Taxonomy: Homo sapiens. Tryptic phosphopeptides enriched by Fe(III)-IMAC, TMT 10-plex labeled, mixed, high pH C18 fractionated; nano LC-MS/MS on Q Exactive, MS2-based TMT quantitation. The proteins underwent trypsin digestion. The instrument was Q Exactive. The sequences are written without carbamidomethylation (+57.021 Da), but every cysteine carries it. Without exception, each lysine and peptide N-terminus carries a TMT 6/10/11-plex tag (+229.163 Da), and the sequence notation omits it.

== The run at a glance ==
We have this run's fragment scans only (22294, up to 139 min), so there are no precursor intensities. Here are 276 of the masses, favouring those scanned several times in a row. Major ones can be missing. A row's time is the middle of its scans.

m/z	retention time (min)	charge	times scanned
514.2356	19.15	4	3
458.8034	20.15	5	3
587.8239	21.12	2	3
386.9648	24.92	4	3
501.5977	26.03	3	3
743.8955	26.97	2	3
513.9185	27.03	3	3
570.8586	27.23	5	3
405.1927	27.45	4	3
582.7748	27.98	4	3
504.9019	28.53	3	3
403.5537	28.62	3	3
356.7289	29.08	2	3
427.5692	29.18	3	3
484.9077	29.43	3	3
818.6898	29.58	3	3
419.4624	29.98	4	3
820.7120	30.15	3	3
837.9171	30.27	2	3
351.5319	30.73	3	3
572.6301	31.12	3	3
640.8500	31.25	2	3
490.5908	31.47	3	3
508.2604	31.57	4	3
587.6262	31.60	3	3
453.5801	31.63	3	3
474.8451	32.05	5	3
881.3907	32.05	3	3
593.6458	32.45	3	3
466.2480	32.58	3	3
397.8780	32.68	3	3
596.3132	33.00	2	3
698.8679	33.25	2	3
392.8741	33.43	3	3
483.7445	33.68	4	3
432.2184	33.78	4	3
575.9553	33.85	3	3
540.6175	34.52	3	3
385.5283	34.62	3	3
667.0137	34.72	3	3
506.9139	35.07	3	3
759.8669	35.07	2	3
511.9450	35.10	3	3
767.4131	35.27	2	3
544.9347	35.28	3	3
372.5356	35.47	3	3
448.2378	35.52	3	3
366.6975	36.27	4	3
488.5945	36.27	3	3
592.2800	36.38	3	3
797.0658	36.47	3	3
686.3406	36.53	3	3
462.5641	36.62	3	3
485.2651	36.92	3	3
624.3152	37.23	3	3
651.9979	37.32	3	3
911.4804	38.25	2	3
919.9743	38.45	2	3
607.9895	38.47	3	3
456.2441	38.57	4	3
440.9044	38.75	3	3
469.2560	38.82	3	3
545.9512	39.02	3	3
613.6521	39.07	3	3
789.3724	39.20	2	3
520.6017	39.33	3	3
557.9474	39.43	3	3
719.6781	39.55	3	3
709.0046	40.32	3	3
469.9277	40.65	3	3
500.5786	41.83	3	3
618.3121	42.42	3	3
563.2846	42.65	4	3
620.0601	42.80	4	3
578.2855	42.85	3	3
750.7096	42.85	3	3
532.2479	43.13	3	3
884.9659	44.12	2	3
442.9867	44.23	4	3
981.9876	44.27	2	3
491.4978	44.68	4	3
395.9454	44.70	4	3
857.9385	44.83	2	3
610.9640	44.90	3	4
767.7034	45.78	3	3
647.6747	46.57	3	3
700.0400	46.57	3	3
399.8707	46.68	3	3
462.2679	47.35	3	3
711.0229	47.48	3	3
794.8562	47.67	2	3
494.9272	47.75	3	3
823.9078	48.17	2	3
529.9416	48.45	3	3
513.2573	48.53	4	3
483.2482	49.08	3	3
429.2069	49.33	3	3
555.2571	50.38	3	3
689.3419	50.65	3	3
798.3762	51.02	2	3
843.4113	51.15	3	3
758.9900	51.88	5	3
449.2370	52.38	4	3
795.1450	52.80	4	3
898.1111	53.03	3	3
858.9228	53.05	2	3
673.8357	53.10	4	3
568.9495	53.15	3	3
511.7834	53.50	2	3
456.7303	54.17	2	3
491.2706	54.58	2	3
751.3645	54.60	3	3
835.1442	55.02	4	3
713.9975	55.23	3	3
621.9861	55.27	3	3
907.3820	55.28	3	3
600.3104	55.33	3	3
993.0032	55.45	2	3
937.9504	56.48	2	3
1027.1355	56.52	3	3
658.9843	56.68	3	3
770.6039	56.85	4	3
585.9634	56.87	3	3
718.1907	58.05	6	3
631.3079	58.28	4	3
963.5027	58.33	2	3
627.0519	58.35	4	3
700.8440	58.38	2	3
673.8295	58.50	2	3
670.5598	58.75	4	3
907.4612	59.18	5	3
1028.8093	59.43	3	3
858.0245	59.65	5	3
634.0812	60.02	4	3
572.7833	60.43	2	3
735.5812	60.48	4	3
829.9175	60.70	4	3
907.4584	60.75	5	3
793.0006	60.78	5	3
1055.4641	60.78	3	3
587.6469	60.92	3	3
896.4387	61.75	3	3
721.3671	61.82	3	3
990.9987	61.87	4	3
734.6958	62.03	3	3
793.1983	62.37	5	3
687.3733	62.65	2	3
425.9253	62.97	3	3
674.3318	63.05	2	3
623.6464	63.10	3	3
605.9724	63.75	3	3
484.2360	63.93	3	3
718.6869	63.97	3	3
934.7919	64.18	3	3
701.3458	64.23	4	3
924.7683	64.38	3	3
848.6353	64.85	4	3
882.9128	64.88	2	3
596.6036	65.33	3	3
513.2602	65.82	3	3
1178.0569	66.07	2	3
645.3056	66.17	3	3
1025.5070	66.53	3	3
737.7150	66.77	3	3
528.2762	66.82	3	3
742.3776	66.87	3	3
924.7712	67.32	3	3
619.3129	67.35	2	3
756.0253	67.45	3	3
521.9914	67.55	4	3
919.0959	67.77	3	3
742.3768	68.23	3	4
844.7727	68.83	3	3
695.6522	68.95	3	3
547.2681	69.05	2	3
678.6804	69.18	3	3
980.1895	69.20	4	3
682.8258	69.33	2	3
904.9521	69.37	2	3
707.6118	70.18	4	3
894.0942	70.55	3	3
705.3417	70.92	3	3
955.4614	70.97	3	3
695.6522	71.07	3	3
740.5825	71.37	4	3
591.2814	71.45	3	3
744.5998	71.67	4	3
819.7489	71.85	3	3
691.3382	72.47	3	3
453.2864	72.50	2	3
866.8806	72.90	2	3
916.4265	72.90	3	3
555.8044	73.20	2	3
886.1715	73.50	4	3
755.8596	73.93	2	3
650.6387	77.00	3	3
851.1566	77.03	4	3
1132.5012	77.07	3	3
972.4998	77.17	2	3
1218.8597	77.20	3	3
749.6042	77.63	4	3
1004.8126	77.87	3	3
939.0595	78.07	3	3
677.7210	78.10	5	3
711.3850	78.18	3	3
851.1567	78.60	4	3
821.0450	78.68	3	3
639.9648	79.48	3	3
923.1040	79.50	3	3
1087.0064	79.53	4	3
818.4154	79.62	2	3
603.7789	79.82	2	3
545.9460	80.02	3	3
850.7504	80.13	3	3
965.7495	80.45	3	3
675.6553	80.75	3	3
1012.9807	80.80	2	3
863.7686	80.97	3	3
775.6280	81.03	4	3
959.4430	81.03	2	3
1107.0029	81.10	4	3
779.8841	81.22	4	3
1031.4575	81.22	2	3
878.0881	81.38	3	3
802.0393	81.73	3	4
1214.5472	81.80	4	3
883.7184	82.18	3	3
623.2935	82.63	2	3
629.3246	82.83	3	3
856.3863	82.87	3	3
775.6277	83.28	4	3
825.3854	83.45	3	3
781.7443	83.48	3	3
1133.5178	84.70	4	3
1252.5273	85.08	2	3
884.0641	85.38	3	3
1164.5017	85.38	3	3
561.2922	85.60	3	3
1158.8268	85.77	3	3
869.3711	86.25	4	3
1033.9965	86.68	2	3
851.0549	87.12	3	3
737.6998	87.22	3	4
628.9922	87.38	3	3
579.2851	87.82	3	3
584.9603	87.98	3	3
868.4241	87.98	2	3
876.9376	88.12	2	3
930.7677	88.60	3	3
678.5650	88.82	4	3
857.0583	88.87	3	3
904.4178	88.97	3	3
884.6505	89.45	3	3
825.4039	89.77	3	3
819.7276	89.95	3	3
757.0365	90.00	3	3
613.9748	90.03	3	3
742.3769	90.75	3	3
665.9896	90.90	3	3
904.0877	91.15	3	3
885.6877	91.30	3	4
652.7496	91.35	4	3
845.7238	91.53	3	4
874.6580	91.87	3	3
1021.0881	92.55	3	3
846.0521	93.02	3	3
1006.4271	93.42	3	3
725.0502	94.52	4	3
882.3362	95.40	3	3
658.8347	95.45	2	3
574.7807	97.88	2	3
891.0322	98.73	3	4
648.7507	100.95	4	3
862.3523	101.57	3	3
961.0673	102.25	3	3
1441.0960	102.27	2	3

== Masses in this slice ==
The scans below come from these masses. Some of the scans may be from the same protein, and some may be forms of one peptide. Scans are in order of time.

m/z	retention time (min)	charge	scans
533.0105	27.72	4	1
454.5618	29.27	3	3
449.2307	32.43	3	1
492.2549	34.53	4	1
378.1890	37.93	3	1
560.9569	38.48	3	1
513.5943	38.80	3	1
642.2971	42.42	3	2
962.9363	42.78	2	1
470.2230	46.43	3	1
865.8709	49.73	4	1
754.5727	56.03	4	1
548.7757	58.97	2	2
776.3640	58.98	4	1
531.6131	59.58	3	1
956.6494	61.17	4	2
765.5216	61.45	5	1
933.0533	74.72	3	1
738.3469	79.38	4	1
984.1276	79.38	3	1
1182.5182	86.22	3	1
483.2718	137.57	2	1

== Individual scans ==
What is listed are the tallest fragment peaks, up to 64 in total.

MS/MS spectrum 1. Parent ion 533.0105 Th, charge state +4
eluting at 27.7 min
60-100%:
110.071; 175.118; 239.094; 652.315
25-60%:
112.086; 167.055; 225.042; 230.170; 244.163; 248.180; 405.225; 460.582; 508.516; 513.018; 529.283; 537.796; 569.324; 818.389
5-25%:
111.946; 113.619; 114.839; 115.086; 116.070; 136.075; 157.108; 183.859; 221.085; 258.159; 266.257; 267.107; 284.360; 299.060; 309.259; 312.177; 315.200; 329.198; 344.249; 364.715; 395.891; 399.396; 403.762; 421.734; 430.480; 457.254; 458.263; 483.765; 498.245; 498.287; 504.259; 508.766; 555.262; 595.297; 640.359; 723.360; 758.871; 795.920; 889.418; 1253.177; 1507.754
Peak labels: 175.118 y1+, 498.245 y4+, 555.262 y5+, 652.315 y6+, 258.159 b2++, 329.198 b4++, 364.715 b5++, 421.734 b6++, 529.283 b8++, 405.225 b9+++, 157.108 y1-H2O+, 818.389 y8-H3PO4+, 595.297 y11-H3PO4++, 758.871 y15-H3PO4++, 498.287 b2-NH3+, 569.324 b3-NH3+, 640.359 b4-NH3+, 795.920 b14-H3PO4++, 508.516 prec-H3PO4++++, 267.107 internal-HE, 110.071 imm. H, 112.086 imm. R-NH3, 230.170 intact tag, 508.766 prec-H3PO4++++ isotope
Match: REAAANTNRPS[+79.9663]PGGHER
P(correct): 0.98
From: Nuclear protein 1 (NUPR1, O60356)

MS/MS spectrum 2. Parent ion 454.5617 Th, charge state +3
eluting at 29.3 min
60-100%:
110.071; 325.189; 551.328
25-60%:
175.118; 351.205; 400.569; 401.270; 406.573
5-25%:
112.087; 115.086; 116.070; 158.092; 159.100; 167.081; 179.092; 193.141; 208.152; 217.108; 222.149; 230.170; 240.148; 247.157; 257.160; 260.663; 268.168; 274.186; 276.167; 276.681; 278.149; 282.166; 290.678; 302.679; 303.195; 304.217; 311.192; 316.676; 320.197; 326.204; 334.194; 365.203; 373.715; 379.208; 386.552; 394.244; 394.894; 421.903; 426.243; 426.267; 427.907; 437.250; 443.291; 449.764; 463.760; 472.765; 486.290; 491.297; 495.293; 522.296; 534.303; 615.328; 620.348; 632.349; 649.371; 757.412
Peak labels: 175.118 y1+, 274.186 y2+, 615.328 y5+, 443.291 b2+, 222.149 b2++, 290.678 b3++, 158.092 y1-NH3+, 257.160 y2-NH3+, 551.328 y5-CH4SO+, 426.267 b2-NH3+, 282.166 b3-NH3++, 649.371 b4-H3PO4+, 325.189 b4-H3PO4++, 373.715 b5-H3PO4++, 421.903 prec-H3PO4+++, 110.071 imm. H, 112.087 imm. R-NH3, 230.170 intact tag
Match: GRHS[+79.9663]PPM[+15.9949]VR
P(correct): 0.99
From: Phosphoribosyl pyrophosphate synthase-associated protein 2 (PRPSAP2, O60256)

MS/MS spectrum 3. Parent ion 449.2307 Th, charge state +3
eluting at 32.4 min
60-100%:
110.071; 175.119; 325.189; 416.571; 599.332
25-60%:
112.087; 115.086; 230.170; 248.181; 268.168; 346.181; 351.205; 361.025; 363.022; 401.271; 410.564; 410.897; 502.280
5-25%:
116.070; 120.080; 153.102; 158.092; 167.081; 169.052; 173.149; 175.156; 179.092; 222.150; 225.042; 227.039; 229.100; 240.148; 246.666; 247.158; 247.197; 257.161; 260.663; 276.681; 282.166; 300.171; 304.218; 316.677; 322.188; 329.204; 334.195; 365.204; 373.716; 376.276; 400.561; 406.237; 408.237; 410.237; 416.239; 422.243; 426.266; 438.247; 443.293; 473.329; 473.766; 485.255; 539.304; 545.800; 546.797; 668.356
Against scan 2, this peptide measures about 15.99 Da lighter. Recurring here: that scan's b2+, b2++ and y1+. Moved by the same mass: that scan's y5+ to 599.332.
Peak labels: 175.119 y1+, 502.280 y4+, 599.332 y5+, 300.171 y5++, 443.293 b2+, 222.150 b2++, 158.092 y1-NH3+, 257.161 y2-NH3+, 485.255 y4-NH3+, 668.356 y6-H3PO4+, 426.266 b2-NH3+, 282.166 b3-NH3++, 325.189 b4-H3PO4++, 373.716 b5-H3PO4++, 422.243 b6-H3PO4++, 416.571 prec-H3PO4+++, 229.100 internal-PM, 110.071 imm. H, 112.087 imm. R-NH3, 230.170 intact tag
Match: GRHS[+79.9663]PPMVR
P(correct): 0.99
From: Phosphoribosyl pyrophosphate synthase-associated protein 2 (PRPSAP2, O60256)

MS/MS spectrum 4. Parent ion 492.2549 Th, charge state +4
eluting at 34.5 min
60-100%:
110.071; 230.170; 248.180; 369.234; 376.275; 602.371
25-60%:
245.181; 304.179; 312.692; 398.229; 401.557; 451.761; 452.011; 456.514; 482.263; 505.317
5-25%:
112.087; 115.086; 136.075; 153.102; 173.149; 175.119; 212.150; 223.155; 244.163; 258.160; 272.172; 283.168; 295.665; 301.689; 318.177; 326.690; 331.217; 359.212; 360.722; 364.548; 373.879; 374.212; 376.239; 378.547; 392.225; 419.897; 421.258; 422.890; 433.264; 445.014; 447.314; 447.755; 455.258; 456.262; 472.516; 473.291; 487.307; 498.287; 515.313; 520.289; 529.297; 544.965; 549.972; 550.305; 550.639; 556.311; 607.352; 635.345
Peak labels: 376.275 y1+, 505.317 y2+, 602.371 y3+, 301.689 y3++, 359.212 b1+, 515.313 b2+, 258.160 b2++, 326.690 b3++, 487.307 y2-H2O+, 421.258 y5-H3PO4++, 498.287 b2-NH3+, 635.345 b3-NH3+, 318.177 b3-NH3++, 331.217 a1+, 110.071 imm. H, 112.087 imm. R-NH3, 230.170 intact tag
Match: ERHIM[+15.9949]DRT[+79.9663]PEK
P(correct): 0.99
From: Breast cancer anti-estrogen resistance protein 3 (BCAR3, O75815)

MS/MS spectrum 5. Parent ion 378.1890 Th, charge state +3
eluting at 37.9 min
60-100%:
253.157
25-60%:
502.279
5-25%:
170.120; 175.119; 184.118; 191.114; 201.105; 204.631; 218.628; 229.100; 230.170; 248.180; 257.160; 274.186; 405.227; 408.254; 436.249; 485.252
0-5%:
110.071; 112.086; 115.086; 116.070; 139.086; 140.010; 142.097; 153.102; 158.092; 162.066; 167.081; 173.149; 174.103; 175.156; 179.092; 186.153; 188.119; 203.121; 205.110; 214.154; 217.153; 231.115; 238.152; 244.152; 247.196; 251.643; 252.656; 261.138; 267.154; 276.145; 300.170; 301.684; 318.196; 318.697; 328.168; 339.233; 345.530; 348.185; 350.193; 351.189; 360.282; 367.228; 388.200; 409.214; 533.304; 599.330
Relative to scan 3, this peptide measures about 213.13 Da lighter. The peaks in common include that scan's y1+, y4+, y5+ and y5++.
Peak labels: 175.119 y1+, 274.186 y2+, 405.227 y3+, 502.279 y4+, 251.643 y4++, 599.330 y5+, 300.170 y5++, 367.228 b1+, 184.118 b1++, 158.092 y1-NH3+, 257.160 y2-NH3+, 388.200 y3-NH3+, 485.252 y4-NH3+, 436.249 b2-H3PO4+, 218.628 b2-H3PO4++, 533.304 b3-H3PO4+, 267.154 b3-H3PO4++, 339.233 a1+, 345.530 prec-H3PO4+++, 328.168 internal-PMV, 110.071 imm. H, 112.086 imm. R-NH3, 230.170 intact tag
Match: HS[+79.9663]PPMVR
P(correct): 0.99
From: Phosphoribosyl pyrophosphate synthase-associated protein 2 (PRPSAP2, O60256)

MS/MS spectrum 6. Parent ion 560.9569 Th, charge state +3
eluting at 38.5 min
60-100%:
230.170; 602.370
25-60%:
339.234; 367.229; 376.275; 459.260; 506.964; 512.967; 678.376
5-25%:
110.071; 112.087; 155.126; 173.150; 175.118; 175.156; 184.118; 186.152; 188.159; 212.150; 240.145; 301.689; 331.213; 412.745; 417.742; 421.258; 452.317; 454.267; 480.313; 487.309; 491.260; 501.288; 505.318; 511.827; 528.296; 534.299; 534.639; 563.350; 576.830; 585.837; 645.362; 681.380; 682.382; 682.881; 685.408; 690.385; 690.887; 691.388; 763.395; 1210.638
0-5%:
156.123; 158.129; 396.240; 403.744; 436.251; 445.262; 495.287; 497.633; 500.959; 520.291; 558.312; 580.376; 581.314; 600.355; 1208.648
Compared with scan 4, this peptide measures about 285.14 Da lighter. Recurring here: scan 4's y1+, y2+, y3+ and y3++. Shifted by that mass, divided by the ion's charge: that scan's b3++ to 184.118 (b1++ here).
Peak labels: 376.275 y1+, 505.318 y2+, 602.370 y3+, 301.689 y3++, 367.229 b1+, 184.118 b1++, 480.313 b2+, 487.309 y2-H2O+, 685.408 y4-H3PO4+, 421.258 y5-H3PO4++, 563.350 b3-CH4SO+, 678.376 b4-CH4SO+, 491.260 b6-H3PO4++, 339.234 a1+, 452.317 a2+, 528.296 prec-H3PO4+++, 110.071 imm. H, 112.087 imm. R-NH3, 230.170 intact tag
Match: HIM[+15.9949]DRT[+79.9663]PEK
P(correct): 0.99
From: Breast cancer anti-estrogen resistance protein 3 (BCAR3, O75815)

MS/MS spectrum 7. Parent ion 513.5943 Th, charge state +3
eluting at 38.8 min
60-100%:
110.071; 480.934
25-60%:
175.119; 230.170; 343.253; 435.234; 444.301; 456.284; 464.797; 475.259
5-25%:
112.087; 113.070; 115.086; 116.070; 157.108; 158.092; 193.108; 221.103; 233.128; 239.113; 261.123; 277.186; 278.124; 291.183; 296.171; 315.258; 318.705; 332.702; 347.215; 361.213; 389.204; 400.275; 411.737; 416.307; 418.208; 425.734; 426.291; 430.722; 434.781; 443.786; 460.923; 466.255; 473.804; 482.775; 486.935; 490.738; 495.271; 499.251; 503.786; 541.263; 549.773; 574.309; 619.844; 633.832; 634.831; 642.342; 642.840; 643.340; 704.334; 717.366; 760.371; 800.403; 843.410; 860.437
Peak labels: 175.119 y1+, 435.234 y3+, 296.171 y4++, 389.204 y6++, 343.253 b1+, 444.301 b2+, 291.183 b3++, 157.108 y1-H2O+, 158.092 y1-NH3+, 418.208 y3-NH3+, 574.309 y4-NH3+, 760.371 y6-NH3+, 860.437 y7-H3PO4+, 430.722 y7-H3PO4++, 499.251 y8-H3PO4++, 549.773 y9-H3PO4++, 426.291 b2-H2O+, 332.702 b4-H3PO4++, 361.213 b5-H3PO4++, 425.734 b6-H3PO4++, 503.786 b7-H3PO4++, 315.258 a1+, 416.307 a2+, 480.934 prec-H3PO4+++, 221.103 internal-TH-H2O, 233.128 internal-PY-CO, 239.113 internal-TH, 261.123 internal-PY, 110.071 imm. H, 112.087 imm. R-NH3, 230.170 intact tag
Match: LTHT[+79.9663]GERPYR
P(correct): 0.99
From: Zinc finger protein 574 (ZNF574, Q6ZN55)

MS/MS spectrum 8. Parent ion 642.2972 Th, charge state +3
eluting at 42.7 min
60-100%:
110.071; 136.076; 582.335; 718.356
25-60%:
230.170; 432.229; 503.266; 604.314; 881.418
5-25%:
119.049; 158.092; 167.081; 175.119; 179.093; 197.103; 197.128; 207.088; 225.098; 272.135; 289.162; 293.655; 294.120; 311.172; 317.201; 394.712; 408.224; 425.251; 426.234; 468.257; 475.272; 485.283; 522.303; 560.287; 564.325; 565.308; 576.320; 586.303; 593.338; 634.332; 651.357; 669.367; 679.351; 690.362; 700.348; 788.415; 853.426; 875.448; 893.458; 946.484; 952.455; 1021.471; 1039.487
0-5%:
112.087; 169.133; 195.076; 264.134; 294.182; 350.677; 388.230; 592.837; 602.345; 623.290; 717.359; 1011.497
Peak labels: 175.119 y1+, 289.162 y2+, 388.230 y3+, 485.283 y4+, 582.335 y5+, 317.201 b1+, 432.229 b2+, 503.266 b3+, 604.314 b4+, 718.356 b5+, 881.418 b6+, 952.455 b7+, 1039.487 b8+, 158.092 y1-NH3+, 272.135 y2-NH3+, 468.257 y4-NH3+, 565.308 y5-NH3+, 651.357 y6-H3PO4+, 788.415 y7-H3PO4+, 394.712 y7-H3PO4++, 875.448 y8-H3PO4+, 946.484 y9-H3PO4+, 586.303 b4-H2O+, 700.348 b5-H2O+, 1021.471 b8-H2O+, 623.290 b10-H3PO4++, 475.272 a3+, 576.320 a4+, 690.362 a5+, 853.426 a6+, 1011.497 a8+, 169.133 internal-PV-CO, 197.103 internal-SH-CO, 197.128 internal-PV, 207.088 internal-SH-H2O, 225.098 internal-SH, 294.182 internal-PPV, 311.172 internal-PVN, 408.224 internal-PPVN, 110.071 imm. H, 112.087 imm. R-NH3, 136.076 imm. Y, 230.170 intact tag
Match: SDATNYASHS[+79.9663]PPVNR
P(correct): 0.99
From: AMSH-like protease (STAMBPL1, Q96FJ0)

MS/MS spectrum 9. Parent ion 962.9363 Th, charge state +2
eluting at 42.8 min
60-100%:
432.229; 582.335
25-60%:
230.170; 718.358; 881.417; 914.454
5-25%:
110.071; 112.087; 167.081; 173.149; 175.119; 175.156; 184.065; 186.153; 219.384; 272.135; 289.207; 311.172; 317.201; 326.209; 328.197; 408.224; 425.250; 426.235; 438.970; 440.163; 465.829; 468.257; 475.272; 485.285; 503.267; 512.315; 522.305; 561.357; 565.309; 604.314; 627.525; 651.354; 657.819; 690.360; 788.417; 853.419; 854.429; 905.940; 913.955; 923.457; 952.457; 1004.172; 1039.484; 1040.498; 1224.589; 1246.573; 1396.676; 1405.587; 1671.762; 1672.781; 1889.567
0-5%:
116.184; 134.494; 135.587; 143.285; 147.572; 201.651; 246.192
The same neutral mass as scan 8, in a different charge state and at about the same time. Recurring here: that scan's b4+, b5+, b6+, b7+, b8+, y1+, y4+ and y5+.
Peak labels: 175.119 y1+, 485.285 y4+, 582.335 y5+, 317.201 b1+, 432.229 b2+, 503.267 b3+, 604.314 b4+, 718.358 b5+, 881.417 b6+, 952.457 b7+, 1039.484 b8+, 272.135 y2-NH3+, 468.257 y4-NH3+, 565.309 y5-NH3+, 651.354 y6-H3PO4+, 788.417 y7-H3PO4+, 1405.587 y12-NH3+, 289.207 a1+, 475.272 a3+, 690.360 a5+, 853.419 a6+, 913.955 prec-H3PO4++, 311.172 internal-PVN, 408.224 internal-PPVN, 110.071 imm. H, 112.087 imm. R-NH3, 230.170 intact tag
Match: SDATNYASHS[+79.9663]PPVNR
P(correct): 0.90
From: AMSH-like protease (STAMBPL1, Q96FJ0)

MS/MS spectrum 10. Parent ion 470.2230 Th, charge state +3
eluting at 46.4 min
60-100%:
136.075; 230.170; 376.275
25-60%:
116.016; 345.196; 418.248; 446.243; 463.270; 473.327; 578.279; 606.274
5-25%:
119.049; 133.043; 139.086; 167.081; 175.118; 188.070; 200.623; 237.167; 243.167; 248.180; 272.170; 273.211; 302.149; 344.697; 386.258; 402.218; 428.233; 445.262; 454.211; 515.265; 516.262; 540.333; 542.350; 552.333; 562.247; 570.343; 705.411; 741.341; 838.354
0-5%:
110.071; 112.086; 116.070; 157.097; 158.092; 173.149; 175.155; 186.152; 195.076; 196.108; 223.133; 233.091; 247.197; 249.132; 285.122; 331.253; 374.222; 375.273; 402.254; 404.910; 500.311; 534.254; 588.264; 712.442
Peak labels: 376.275 y1+, 473.327 y2+, 237.167 y2++, 345.196 b1+, 446.243 b2+, 606.274 b3+, 542.350 y3-H3PO4+, 705.411 y4-H3PO4+, 428.233 b2-H2O+, 588.264 b3-H2O+, 838.354 b5-H3PO4+, 418.248 a2+, 578.279 a3+, 133.043 imm. C(cam), 136.075 imm. Y, 230.170 intact tag
Match: DTCYS[+79.9663]PK
P(correct): 0.99
From: CD2-associated protein (CD2AP, Q9Y5K6)

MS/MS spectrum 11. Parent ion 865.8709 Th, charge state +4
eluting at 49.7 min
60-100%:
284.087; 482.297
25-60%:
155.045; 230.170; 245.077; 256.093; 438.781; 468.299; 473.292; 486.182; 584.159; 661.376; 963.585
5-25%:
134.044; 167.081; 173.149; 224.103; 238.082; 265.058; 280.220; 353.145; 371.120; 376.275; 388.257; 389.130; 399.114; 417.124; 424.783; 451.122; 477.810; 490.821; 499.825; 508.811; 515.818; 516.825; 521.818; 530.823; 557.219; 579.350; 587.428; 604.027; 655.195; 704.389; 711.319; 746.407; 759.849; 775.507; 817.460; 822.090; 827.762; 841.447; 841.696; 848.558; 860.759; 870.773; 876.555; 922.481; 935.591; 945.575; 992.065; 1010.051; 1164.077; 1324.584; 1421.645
Peak labels: -
Match: unidentified

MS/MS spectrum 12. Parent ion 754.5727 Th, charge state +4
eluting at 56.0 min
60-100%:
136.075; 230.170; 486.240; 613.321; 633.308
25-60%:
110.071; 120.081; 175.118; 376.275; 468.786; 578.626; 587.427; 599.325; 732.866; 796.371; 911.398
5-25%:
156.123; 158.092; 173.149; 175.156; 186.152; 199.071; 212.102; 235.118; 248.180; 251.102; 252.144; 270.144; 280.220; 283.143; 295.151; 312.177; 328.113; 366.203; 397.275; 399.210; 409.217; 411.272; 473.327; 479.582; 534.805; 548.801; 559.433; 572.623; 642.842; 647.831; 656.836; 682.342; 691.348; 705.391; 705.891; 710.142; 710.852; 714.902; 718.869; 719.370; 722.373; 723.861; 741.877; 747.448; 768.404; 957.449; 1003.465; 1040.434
Peak labels: 175.118 y1+, 312.177 y2+, 399.210 y3+, 486.240 y4+, 633.308 y5+, 796.371 y6+, 911.398 y7+, 1040.434 y8+, 587.427 b1+, 411.272 b3++, 468.786 b4++, 548.801 b5++, 366.203 b5+++, 613.321 b6++, 409.217 b6+++, 656.836 b7++, 158.092 y1-NH3+, 295.151 y2-NH3+, 647.831 b7-H2O++, 691.348 b8-H3PO4++, 741.877 b9-H3PO4++, 559.433 a1+, 235.118 internal-PH, 110.071 imm. H, 120.081 imm. F, 136.075 imm. Y, 230.170 intact tag
Match: KPHDCESS[+79.9663]TVS[+79.9663]EEDYFSSHR
P(correct): 0.50
Alternative assignments: KPHDCESS[+79.9663]T[+79.9663]VSEEDYFSSHR (prob. 0.20); KPHDCES[+79.9663]STVS[+79.9663]EEDYFSSHR (prob. 0.15)
Positional isomers that this scan does not fully resolve.
From: Protein FAM83D (FAM83D, Q9H4H8)

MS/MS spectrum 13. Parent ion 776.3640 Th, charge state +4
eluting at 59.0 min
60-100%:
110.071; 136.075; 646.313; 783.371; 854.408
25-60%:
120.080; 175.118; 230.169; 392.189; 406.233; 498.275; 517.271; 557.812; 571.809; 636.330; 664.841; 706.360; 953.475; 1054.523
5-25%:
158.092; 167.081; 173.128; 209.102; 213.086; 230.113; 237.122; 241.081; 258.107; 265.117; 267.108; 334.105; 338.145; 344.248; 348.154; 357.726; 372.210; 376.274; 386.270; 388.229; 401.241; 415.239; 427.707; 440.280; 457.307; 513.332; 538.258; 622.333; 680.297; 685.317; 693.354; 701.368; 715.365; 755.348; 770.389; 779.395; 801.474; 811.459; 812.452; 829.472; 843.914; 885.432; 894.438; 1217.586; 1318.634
Peak labels: 175.118 y1+, 388.229 y3+, 517.271 y4+, 646.313 y5+, 783.371 y6+, 392.189 y6++, 854.408 y7+, 427.707 y7++, 953.475 y8+, 1054.523 y9+, 1217.586 y10+, 1318.634 y11+, 386.270 b1+, 457.307 b2+, 829.472 b6+, 415.239 b6++, 685.317 b10++, 158.092 y1-NH3+, 440.280 b2-NH3+, 811.459 b6-H2O+, 406.233 b6-H2O++, 498.275 b8-H3PO4++, 538.258 b8-H2O++, 571.809 b9-H3PO4++, 636.330 b10-H3PO4++, 664.841 b11-H3PO4++, 715.365 b12-H3PO4++, 755.348 b12-H2O++, 779.395 b13-H3PO4++, 843.914 b14-H3PO4++, 894.438 b15-H3PO4++, 801.474 a6+, 209.102 internal-AH, 230.113 internal-TQ, 237.122 internal-TY-CO, 258.107 internal-QE, 265.117 internal-TY, 267.108 internal-HE, 338.145 internal-AHE, 110.071 imm. H, 120.080 imm. F, 136.075 imm. Y, 230.169 intact tag
Match: RAPSTSPS[+79.9663]FEGTQETYTVAHEENVR
P(correct): 0.70
Alternative assignments: RAPSTS[+79.9663]PSFEGTQETYTVAHEENVR (prob. 0.20); RAPS[+79.9663]TSPSFEGTQETYTVAHEENVR (prob. 0.05); RAPST[+79.9663]SPSFEGTQETYTVAHEENVR (prob. 0.05)
Positional isomers that this scan does not fully resolve.
From: MAPK regulated corepressor interacting protein 2 (MCRIP2, Q9BUT9)

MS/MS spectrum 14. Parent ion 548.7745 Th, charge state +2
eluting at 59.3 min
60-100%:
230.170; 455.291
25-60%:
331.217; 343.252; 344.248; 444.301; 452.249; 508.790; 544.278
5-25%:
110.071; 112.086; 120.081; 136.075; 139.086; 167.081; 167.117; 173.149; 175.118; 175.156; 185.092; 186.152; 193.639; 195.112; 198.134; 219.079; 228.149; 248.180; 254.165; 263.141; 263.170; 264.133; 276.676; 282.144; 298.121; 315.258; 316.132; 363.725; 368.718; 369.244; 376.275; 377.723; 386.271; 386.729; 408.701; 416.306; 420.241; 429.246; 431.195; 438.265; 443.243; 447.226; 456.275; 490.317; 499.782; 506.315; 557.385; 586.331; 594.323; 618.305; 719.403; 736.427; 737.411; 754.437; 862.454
Peak labels: 263.141 y2+, 447.226 y4+, 544.278 y5+, 386.271 b1+, 455.291 b2-H3PO4+, 736.427 b5-H3PO4+, 368.718 b5-H3PO4++, 408.701 b5-H2O++, 499.782 prec-H3PO4++, 112.086 imm. R-NH3, 230.170 intact tag
Match: RS[+79.9663]PPSML
P(correct): 0.95
From: Histone-lysine N-methyltransferase SETD1B (SETD1B, Q9UPS6)

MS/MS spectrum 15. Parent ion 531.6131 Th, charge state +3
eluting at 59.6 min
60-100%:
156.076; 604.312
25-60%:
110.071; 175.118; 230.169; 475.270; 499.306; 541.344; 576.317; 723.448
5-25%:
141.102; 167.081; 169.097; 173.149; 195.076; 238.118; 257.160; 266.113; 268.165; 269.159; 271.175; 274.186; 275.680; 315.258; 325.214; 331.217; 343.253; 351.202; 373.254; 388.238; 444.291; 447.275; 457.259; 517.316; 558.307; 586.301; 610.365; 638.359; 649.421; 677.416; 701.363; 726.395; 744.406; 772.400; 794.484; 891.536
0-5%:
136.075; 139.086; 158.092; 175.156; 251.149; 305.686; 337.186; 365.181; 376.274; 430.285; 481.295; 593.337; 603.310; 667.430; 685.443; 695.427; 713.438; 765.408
Peak labels: 175.118 y1+, 274.186 y2+, 373.254 y3+, 444.291 y4+, 541.344 y5+, 271.175 y5++, 331.217 b1+, 388.238 b2+, 475.270 b3+, 604.312 b4+, 701.363 b5+, 772.400 b6+, 158.092 y1-NH3+, 257.160 y2-NH3+, 610.365 y6-H3PO4+, 305.686 y6-H3PO4++, 723.448 y7-H3PO4+, 794.484 y8-H3PO4+, 891.536 y9-H3PO4+, 457.259 b3-H2O+, 586.301 b4-H2O+, 447.275 a3+, 576.317 a4+, 744.406 a6+, 141.102 internal-PA-CO, 169.097 internal-PA, 268.165 internal-PAV, 230.169 intact tag
Match: TGSEPALS[+79.9663]PAVVR
P(correct): 0.99
From: Breast cancer anti-estrogen resistance protein 3 (BCAR3, O75815)

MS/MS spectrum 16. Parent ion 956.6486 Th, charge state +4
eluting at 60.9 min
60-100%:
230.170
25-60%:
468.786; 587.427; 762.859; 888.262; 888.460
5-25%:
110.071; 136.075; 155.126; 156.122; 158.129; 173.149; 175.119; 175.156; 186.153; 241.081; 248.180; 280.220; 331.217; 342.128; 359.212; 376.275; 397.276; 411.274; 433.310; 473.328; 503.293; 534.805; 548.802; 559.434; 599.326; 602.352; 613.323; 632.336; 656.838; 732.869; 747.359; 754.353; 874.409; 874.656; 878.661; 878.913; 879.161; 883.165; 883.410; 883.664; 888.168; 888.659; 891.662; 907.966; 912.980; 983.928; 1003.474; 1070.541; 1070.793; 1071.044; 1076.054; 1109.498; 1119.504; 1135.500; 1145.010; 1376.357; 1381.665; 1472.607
Peak labels: 175.119 y1+, 503.293 y4+, 632.336 y5+, 747.359 y6+, 762.859 y12++, 587.427 b1+, 411.274 b3++, 468.786 b4++, 548.802 b5++, 613.323 b6++, 656.838 b7++, 754.353 y12-NH3++, 983.928 y16-H3PO4++, 559.434 a1+, 110.071 imm. H, 136.075 imm. Y, 230.170 intact tag
Match: KPHDCESS[+79.9663]T[+79.9663]VS[+79.9663]EEDYFSSHRDELQSR
P(correct): 0.45
Alternative assignments: KPHDCES[+79.9663]S[+79.9663]TVS[+79.9663]EEDYFSSHRDELQSR (prob. 0.20); KPHDCES[+79.9663]ST[+79.9663]VS[+79.9663]EEDYFSSHRDELQSR (prob. 0.10)
Positional isomers that this scan does not fully resolve.
From: Protein FAM83D (FAM83D, Q9H4H8), if the peptide is right

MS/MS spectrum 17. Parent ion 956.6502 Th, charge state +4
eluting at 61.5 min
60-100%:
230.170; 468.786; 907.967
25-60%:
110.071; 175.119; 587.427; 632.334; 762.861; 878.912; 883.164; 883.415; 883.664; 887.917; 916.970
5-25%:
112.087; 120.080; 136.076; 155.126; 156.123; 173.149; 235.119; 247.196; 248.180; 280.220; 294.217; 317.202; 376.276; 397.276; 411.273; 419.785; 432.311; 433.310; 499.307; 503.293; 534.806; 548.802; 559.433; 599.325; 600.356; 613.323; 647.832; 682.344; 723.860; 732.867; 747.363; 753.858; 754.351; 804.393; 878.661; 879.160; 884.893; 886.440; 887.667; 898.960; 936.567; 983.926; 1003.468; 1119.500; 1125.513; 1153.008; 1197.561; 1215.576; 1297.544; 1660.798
Peak labels: 175.119 y1+, 503.293 y4+, 632.334 y5+, 747.363 y6+, 762.861 y12++, 884.893 y14++, 587.427 b1+, 294.217 b1++, 411.273 b3++, 936.567 b4+, 468.786 b4++, 548.802 b5++, 613.323 b6++, 886.440 y7-NH3+, 1197.561 y10-NH3+, 753.858 y12-H2O++, 754.351 y12-NH3++, 983.926 y16-H3PO4++, 647.832 b7-H3PO4++, 559.433 a1+, 110.071 imm. H, 112.087 imm. R-NH3, 120.080 imm. F, 136.076 imm. Y, 230.170 intact tag
Match: KPHDCES[+79.9663]S[+79.9663]TVS[+79.9663]EEDYFSSHRDELQSR
P(correct): 0.50
Alternative assignments: KPHDCES[+79.9663]ST[+79.9663]VS[+79.9663]EEDYFSSHRDELQSR (prob. 0.30); KPHDCES[+79.9663]S[+79.9663]T[+79.9663]VSEEDYFSSHRDELQSR (prob. 0.10); KPHDCESS[+79.9663]T[+79.9663]VS[+79.9663]EEDYFSSHRDELQSR (prob. 0.05)
Positional isomers that this scan does not fully resolve.
From: Protein FAM83D (FAM83D, Q9H4H8)

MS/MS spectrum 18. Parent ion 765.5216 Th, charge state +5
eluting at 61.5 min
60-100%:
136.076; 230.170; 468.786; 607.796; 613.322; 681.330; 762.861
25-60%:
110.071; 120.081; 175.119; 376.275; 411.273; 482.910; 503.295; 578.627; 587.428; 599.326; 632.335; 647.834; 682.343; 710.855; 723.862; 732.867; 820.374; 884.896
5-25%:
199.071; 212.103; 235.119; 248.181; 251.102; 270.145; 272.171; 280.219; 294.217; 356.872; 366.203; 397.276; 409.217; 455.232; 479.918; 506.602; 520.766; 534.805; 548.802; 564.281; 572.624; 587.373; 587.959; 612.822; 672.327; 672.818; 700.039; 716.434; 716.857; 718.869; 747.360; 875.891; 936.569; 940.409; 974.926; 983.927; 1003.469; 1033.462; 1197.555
Peak labels: 175.119 y1+, 503.295 y4+, 632.335 y5+, 747.360 y6+, 520.766 y8++, 564.281 y9++, 607.796 y10++, 681.330 y11++, 762.861 y12++, 820.374 y13++, 884.896 y14++, 587.428 b1+, 294.217 b1++, 411.273 b3++, 936.569 b4+, 468.786 b4++, 548.802 b5++, 366.203 b5+++, 613.322 b6++, 409.217 b6+++, 1197.555 y10-NH3+, 672.327 y11-H2O++, 672.818 y11-NH3++, 875.891 y14-H2O++, 940.409 y15-H2O++, 983.927 y16-H3PO4++, 1033.462 y17-H3PO4++, 647.834 b7-H3PO4++, 235.119 internal-PH, 110.071 imm. H, 120.081 imm. F, 136.076 imm. Y, 230.170 intact tag
Match: KPHDCES[+79.9663]S[+79.9663]TVS[+79.9663]EEDYFSSHRDELQSR
P(correct): 0.45
Alternative assignments: KPHDCES[+79.9663]ST[+79.9663]VS[+79.9663]EEDYFSSHRDELQSR (prob. 0.40); KPHDCESS[+79.9663]T[+79.9663]VS[+79.9663]EEDYFSSHRDELQSR (prob. 0.10)
Positional isomers that this scan does not fully resolve.
From: Protein FAM83D (FAM83D, Q9H4H8)

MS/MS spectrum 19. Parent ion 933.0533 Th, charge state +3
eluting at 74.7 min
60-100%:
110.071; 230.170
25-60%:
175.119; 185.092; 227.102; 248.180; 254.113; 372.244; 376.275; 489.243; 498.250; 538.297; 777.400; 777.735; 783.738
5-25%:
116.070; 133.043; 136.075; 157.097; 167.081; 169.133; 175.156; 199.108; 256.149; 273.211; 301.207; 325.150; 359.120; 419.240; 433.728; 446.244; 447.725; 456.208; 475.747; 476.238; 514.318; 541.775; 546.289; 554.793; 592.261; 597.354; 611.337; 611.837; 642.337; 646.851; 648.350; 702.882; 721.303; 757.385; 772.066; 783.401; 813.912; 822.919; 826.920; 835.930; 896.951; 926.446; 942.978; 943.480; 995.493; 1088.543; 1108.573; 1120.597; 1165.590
Peak labels: 116.070 y1+, 301.207 b1+, 372.244 b2+, 597.354 b4+, 757.385 b5+, 447.725 b6++, 995.493 b7+, 498.250 b7++, 1108.573 b8+, 554.793 b8++, 611.337 b9++, 646.851 b10++, 185.092 y2-H3PO4+, 489.243 b7-H2O++, 273.211 a1+, 359.120 internal-EDN, 110.071 imm. H, 133.043 imm. C(cam), 230.170 intact tag
Match: AAPQCHTLLAPEMEDNEMSCS[+79.9663]P
P(correct): 0.75
Alternative assignments: AAPQCHTLLAPEMEDNEMS[+79.9663]CSP (prob. 0.15)
Positional isomers that this scan does not fully resolve.
From: tRNA (cytidine(32)/guanosine(34)-2'-O)-methyltransferase (FTSJ1, Q9UET6)

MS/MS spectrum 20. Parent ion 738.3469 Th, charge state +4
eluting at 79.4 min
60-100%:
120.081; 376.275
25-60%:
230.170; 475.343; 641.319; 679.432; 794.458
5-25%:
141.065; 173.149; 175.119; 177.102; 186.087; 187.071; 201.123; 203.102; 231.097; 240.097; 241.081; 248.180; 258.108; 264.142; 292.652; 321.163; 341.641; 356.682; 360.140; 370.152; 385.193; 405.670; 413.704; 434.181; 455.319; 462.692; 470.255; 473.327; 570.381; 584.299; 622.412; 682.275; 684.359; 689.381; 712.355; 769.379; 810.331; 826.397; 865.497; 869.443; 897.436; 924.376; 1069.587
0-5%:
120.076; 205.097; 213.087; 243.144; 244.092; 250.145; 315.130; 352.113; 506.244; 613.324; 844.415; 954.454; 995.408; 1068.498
Peak labels: 376.275 y1+, 475.343 y2+, 622.412 y3+, 679.432 y4+, 794.458 y5+, 865.497 y6+, 1069.587 y8+, 682.275 b6+, 810.331 b8+, 924.376 b10+, 995.408 b11+, 470.255 b4-H3PO4+, 584.299 b6-H3PO4+, 641.319 b7-H3PO4+, 712.355 b8-H3PO4+, 769.379 b9-H3PO4+, 826.397 b10-H3PO4+, 897.436 b11-H3PO4+, 954.454 b12-H3PO4+, 1068.498 b14-H3PO4+, 177.102 internal-GF-CO, 186.087 internal-GGA, 187.071 internal-EG, 201.123 internal-VT, 203.102 internal-TE-CO, 205.097 internal-GF, 213.087 internal-TE-H2O, 231.097 internal-TE, 240.097 internal-EQ-H2O, 244.092 internal-ADG, 258.108 internal-EQ, 315.130 internal-QEG, 360.140 internal-TEE, 120.081 imm. F, 230.170 intact tag
Match: GGGS[+79.9663]GGGAGGAGGGVTEEQEGFADGFVK
P(correct): 0.99
From: Transcription factor JunB (JUNB, P17275)

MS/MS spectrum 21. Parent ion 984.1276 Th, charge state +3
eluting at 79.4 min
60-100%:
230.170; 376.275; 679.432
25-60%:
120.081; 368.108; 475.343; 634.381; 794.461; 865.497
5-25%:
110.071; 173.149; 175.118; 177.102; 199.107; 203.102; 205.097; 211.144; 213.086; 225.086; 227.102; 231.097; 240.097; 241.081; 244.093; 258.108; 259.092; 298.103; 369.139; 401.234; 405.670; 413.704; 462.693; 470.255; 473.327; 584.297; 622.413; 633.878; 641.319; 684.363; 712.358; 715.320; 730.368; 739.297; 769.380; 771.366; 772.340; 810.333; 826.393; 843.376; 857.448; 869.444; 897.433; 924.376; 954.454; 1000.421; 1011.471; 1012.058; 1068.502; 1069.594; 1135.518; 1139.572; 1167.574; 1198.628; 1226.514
Same neutral mass as scan 20, at another charge and at about the same time. Recurring here: that scan's b10+, y1+, y2+, y3+, y4+, y5+, y6+ and y8+.
Peak labels: 376.275 y1+, 475.343 y2+, 622.413 y3+, 679.432 y4+, 794.461 y5+, 865.497 y6+, 1069.594 y8+, 1198.628 y9+, 401.234 b3+, 739.297 b7+, 810.333 b8+, 924.376 b10+, 470.255 b4-H3PO4+, 584.297 b6-H3PO4+, 641.319 b7-H3PO4+, 712.358 b8-H3PO4+, 769.380 b9-H3PO4+, 826.393 b10-H3PO4+, 897.433 b11-H3PO4+, 954.454 b12-H3PO4+, 1011.471 b13-H3PO4+, 1068.502 b14-H3PO4+, 1167.574 b15-H3PO4+, 177.102 internal-GF-CO, 203.102 internal-TE-CO, 205.097 internal-GF, 213.086 internal-TE-H2O, 231.097 internal-TE, 240.097 internal-EQ-H2O, 241.081 internal-EE-H2O, 244.093 internal-ADG, 258.108 internal-EQ, 259.092 internal-EE, 120.081 imm. F, 230.170 intact tag
Match: GGGS[+79.9663]GGGAGGAGGGVTEEQEGFADGFVK
P(correct): 0.99
From: Transcription factor JunB (JUNB, P17275)

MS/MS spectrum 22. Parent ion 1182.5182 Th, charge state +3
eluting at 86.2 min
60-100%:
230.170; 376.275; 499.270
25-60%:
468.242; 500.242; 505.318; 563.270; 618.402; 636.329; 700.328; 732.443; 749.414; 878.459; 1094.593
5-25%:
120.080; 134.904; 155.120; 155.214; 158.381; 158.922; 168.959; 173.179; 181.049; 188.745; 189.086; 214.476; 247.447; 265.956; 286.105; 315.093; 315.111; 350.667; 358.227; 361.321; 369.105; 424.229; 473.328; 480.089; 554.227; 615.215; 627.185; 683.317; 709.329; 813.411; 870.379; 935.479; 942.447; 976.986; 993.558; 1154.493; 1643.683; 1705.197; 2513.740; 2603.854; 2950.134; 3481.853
Peak labels: 376.275 y1+, 505.318 y2+, 618.402 y3+, 732.443 y4+, 993.558 y6+, 1094.593 y7+, 563.270 b3+, 700.328 b4+, 350.667 b4++, 813.411 b5+, 942.447 b6+, 500.242 b7++, 499.270 b3-CH4SO+, 636.329 b4-CH4SO+, 749.414 b5-CH4SO+, 878.459 b6-CH4SO+, 935.479 b7-CH4SO+, 120.080 imm. F, 230.170 intact tag
Match: M[+15.9949]ADHLEGLSS[+79.9663]DDEETS[+79.9663]TDITNFNLEK
P(correct): 0.10
Alternative assignments: M[+15.9949]ADHLEGLSS[+79.9663]DDEETST[+79.9663]DITNFNLEK (prob. 0.10); M[+15.9949]ADHLEGLS[+79.9663]S[+79.9663]DDEETSTDITNFNLEK (prob. 0.10); M[+15.9949]ADHLEGLSSDDEETS[+79.9663]T[+79.9663]DITNFNLEK (prob. 0.10)
Positional isomers that this scan does not fully resolve.
From: PAX3- and PAX7-binding protein 1 (PAXBP1, Q9Y5B6), if the peptide is right

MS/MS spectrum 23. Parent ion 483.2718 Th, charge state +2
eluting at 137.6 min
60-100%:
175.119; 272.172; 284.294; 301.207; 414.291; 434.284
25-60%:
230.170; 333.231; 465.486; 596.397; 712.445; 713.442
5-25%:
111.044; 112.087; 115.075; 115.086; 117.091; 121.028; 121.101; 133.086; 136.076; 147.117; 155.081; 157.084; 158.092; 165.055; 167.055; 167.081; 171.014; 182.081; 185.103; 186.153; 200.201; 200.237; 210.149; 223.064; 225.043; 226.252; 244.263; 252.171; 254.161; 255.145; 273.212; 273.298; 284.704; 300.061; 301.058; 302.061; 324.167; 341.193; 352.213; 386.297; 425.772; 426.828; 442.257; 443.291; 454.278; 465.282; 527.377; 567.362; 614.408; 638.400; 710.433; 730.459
Peak labels: -
Match: unassigned

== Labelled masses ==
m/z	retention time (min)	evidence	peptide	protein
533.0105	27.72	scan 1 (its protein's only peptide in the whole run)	REAAANTNRPS[+79.9663]PGGHER	NUPR1 (rests on one peptide)
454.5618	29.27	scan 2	GRHS[+79.9663]PPM[+15.9949]VR	PRPSAP2
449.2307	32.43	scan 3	GRHS[+79.9663]PPMVR	PRPSAP2
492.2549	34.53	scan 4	ERHIM[+15.9949]DRT[+79.9663]PEK	BCAR3
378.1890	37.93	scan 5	HS[+79.9663]PPMVR	PRPSAP2
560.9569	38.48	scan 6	HIM[+15.9949]DRT[+79.9663]PEK	BCAR3
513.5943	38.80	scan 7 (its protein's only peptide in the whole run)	LTHT[+79.9663]GERPYR	ZNF574 (rests on one peptide)
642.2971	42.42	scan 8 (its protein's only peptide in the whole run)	SDATNYASHS[+79.9663]PPVNR	STAMBPL1 (rests on one peptide)
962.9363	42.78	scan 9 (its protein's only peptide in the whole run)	SDATNYASHS[+79.9663]PPVNR	STAMBPL1 (rests on one peptide)
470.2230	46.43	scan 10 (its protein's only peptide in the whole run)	DTCYS[+79.9663]PK	CD2AP (rests on one peptide)
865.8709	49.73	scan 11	no label	-
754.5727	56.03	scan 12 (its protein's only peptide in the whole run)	KPHDCESS[+79.9663]TVS[+79.9663]EEDYFSSHR (site uncertain)	FAM83D (rests on one peptide)
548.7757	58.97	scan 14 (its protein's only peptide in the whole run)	RS[+79.9663]PPSML	SETD1B (rests on one peptide)
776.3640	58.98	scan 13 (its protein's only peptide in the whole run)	RAPSTSPS[+79.9663]FEGTQETYTVAHEENVR (site uncertain)	MCRIP2 (rests on one peptide)
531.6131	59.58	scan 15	TGSEPALS[+79.9663]PAVVR	BCAR3
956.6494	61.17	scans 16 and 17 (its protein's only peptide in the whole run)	KPHDCES[+79.9663]S[+79.9663]TVS[+79.9663]EEDYFSSHRDELQSR (site uncertain)	FAM83D (rests on one peptide)
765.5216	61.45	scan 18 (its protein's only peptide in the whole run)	KPHDCES[+79.9663]S[+79.9663]TVS[+79.9663]EEDYFSSHRDELQSR (site uncertain)	FAM83D (rests on one peptide)
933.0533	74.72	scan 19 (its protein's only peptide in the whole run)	AAPQCHTLLAPEMEDNEMSCS[+79.9663]P (site uncertain)	FTSJ1 (rests on one peptide)
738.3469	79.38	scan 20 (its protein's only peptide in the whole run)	GGGS[+79.9663]GGGAGGAGGGVTEEQEGFADGFVK	JUNB (rests on one peptide)
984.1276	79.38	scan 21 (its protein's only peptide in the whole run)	GGGS[+79.9663]GGGAGGAGGGVTEEQEGFADGFVK	JUNB (rests on one peptide)
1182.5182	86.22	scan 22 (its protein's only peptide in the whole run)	M[+15.9949]ADHLEGLSS[+79.9663]DDEETS[+79.9663]TDITNFNLEK (only a guess)	PAXBP1, if the peptide is right (rests on one peptide)
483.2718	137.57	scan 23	no label	-

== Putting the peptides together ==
- Scans 2, 3 and 5: 2 peptides of Phosphoribosyl pyrophosphate synthase-associated protein 2 (PRPSAP2, O60256). These scans cover residues 224-232 of its 369 residues.
- Scans 4, 6 and 15: 3 peptides of Breast cancer anti-estrogen resistance protein 3 (BCAR3, O75815). These scans cover residues 123-133 and 368-380 of its 825 residues.
- Scans 12, 17 and 18: 2 peptides of Protein FAM83D (FAM83D, Q9H4H8). These scans cover residues 359-384 of its 585 residues. Scan 16 may belong here too.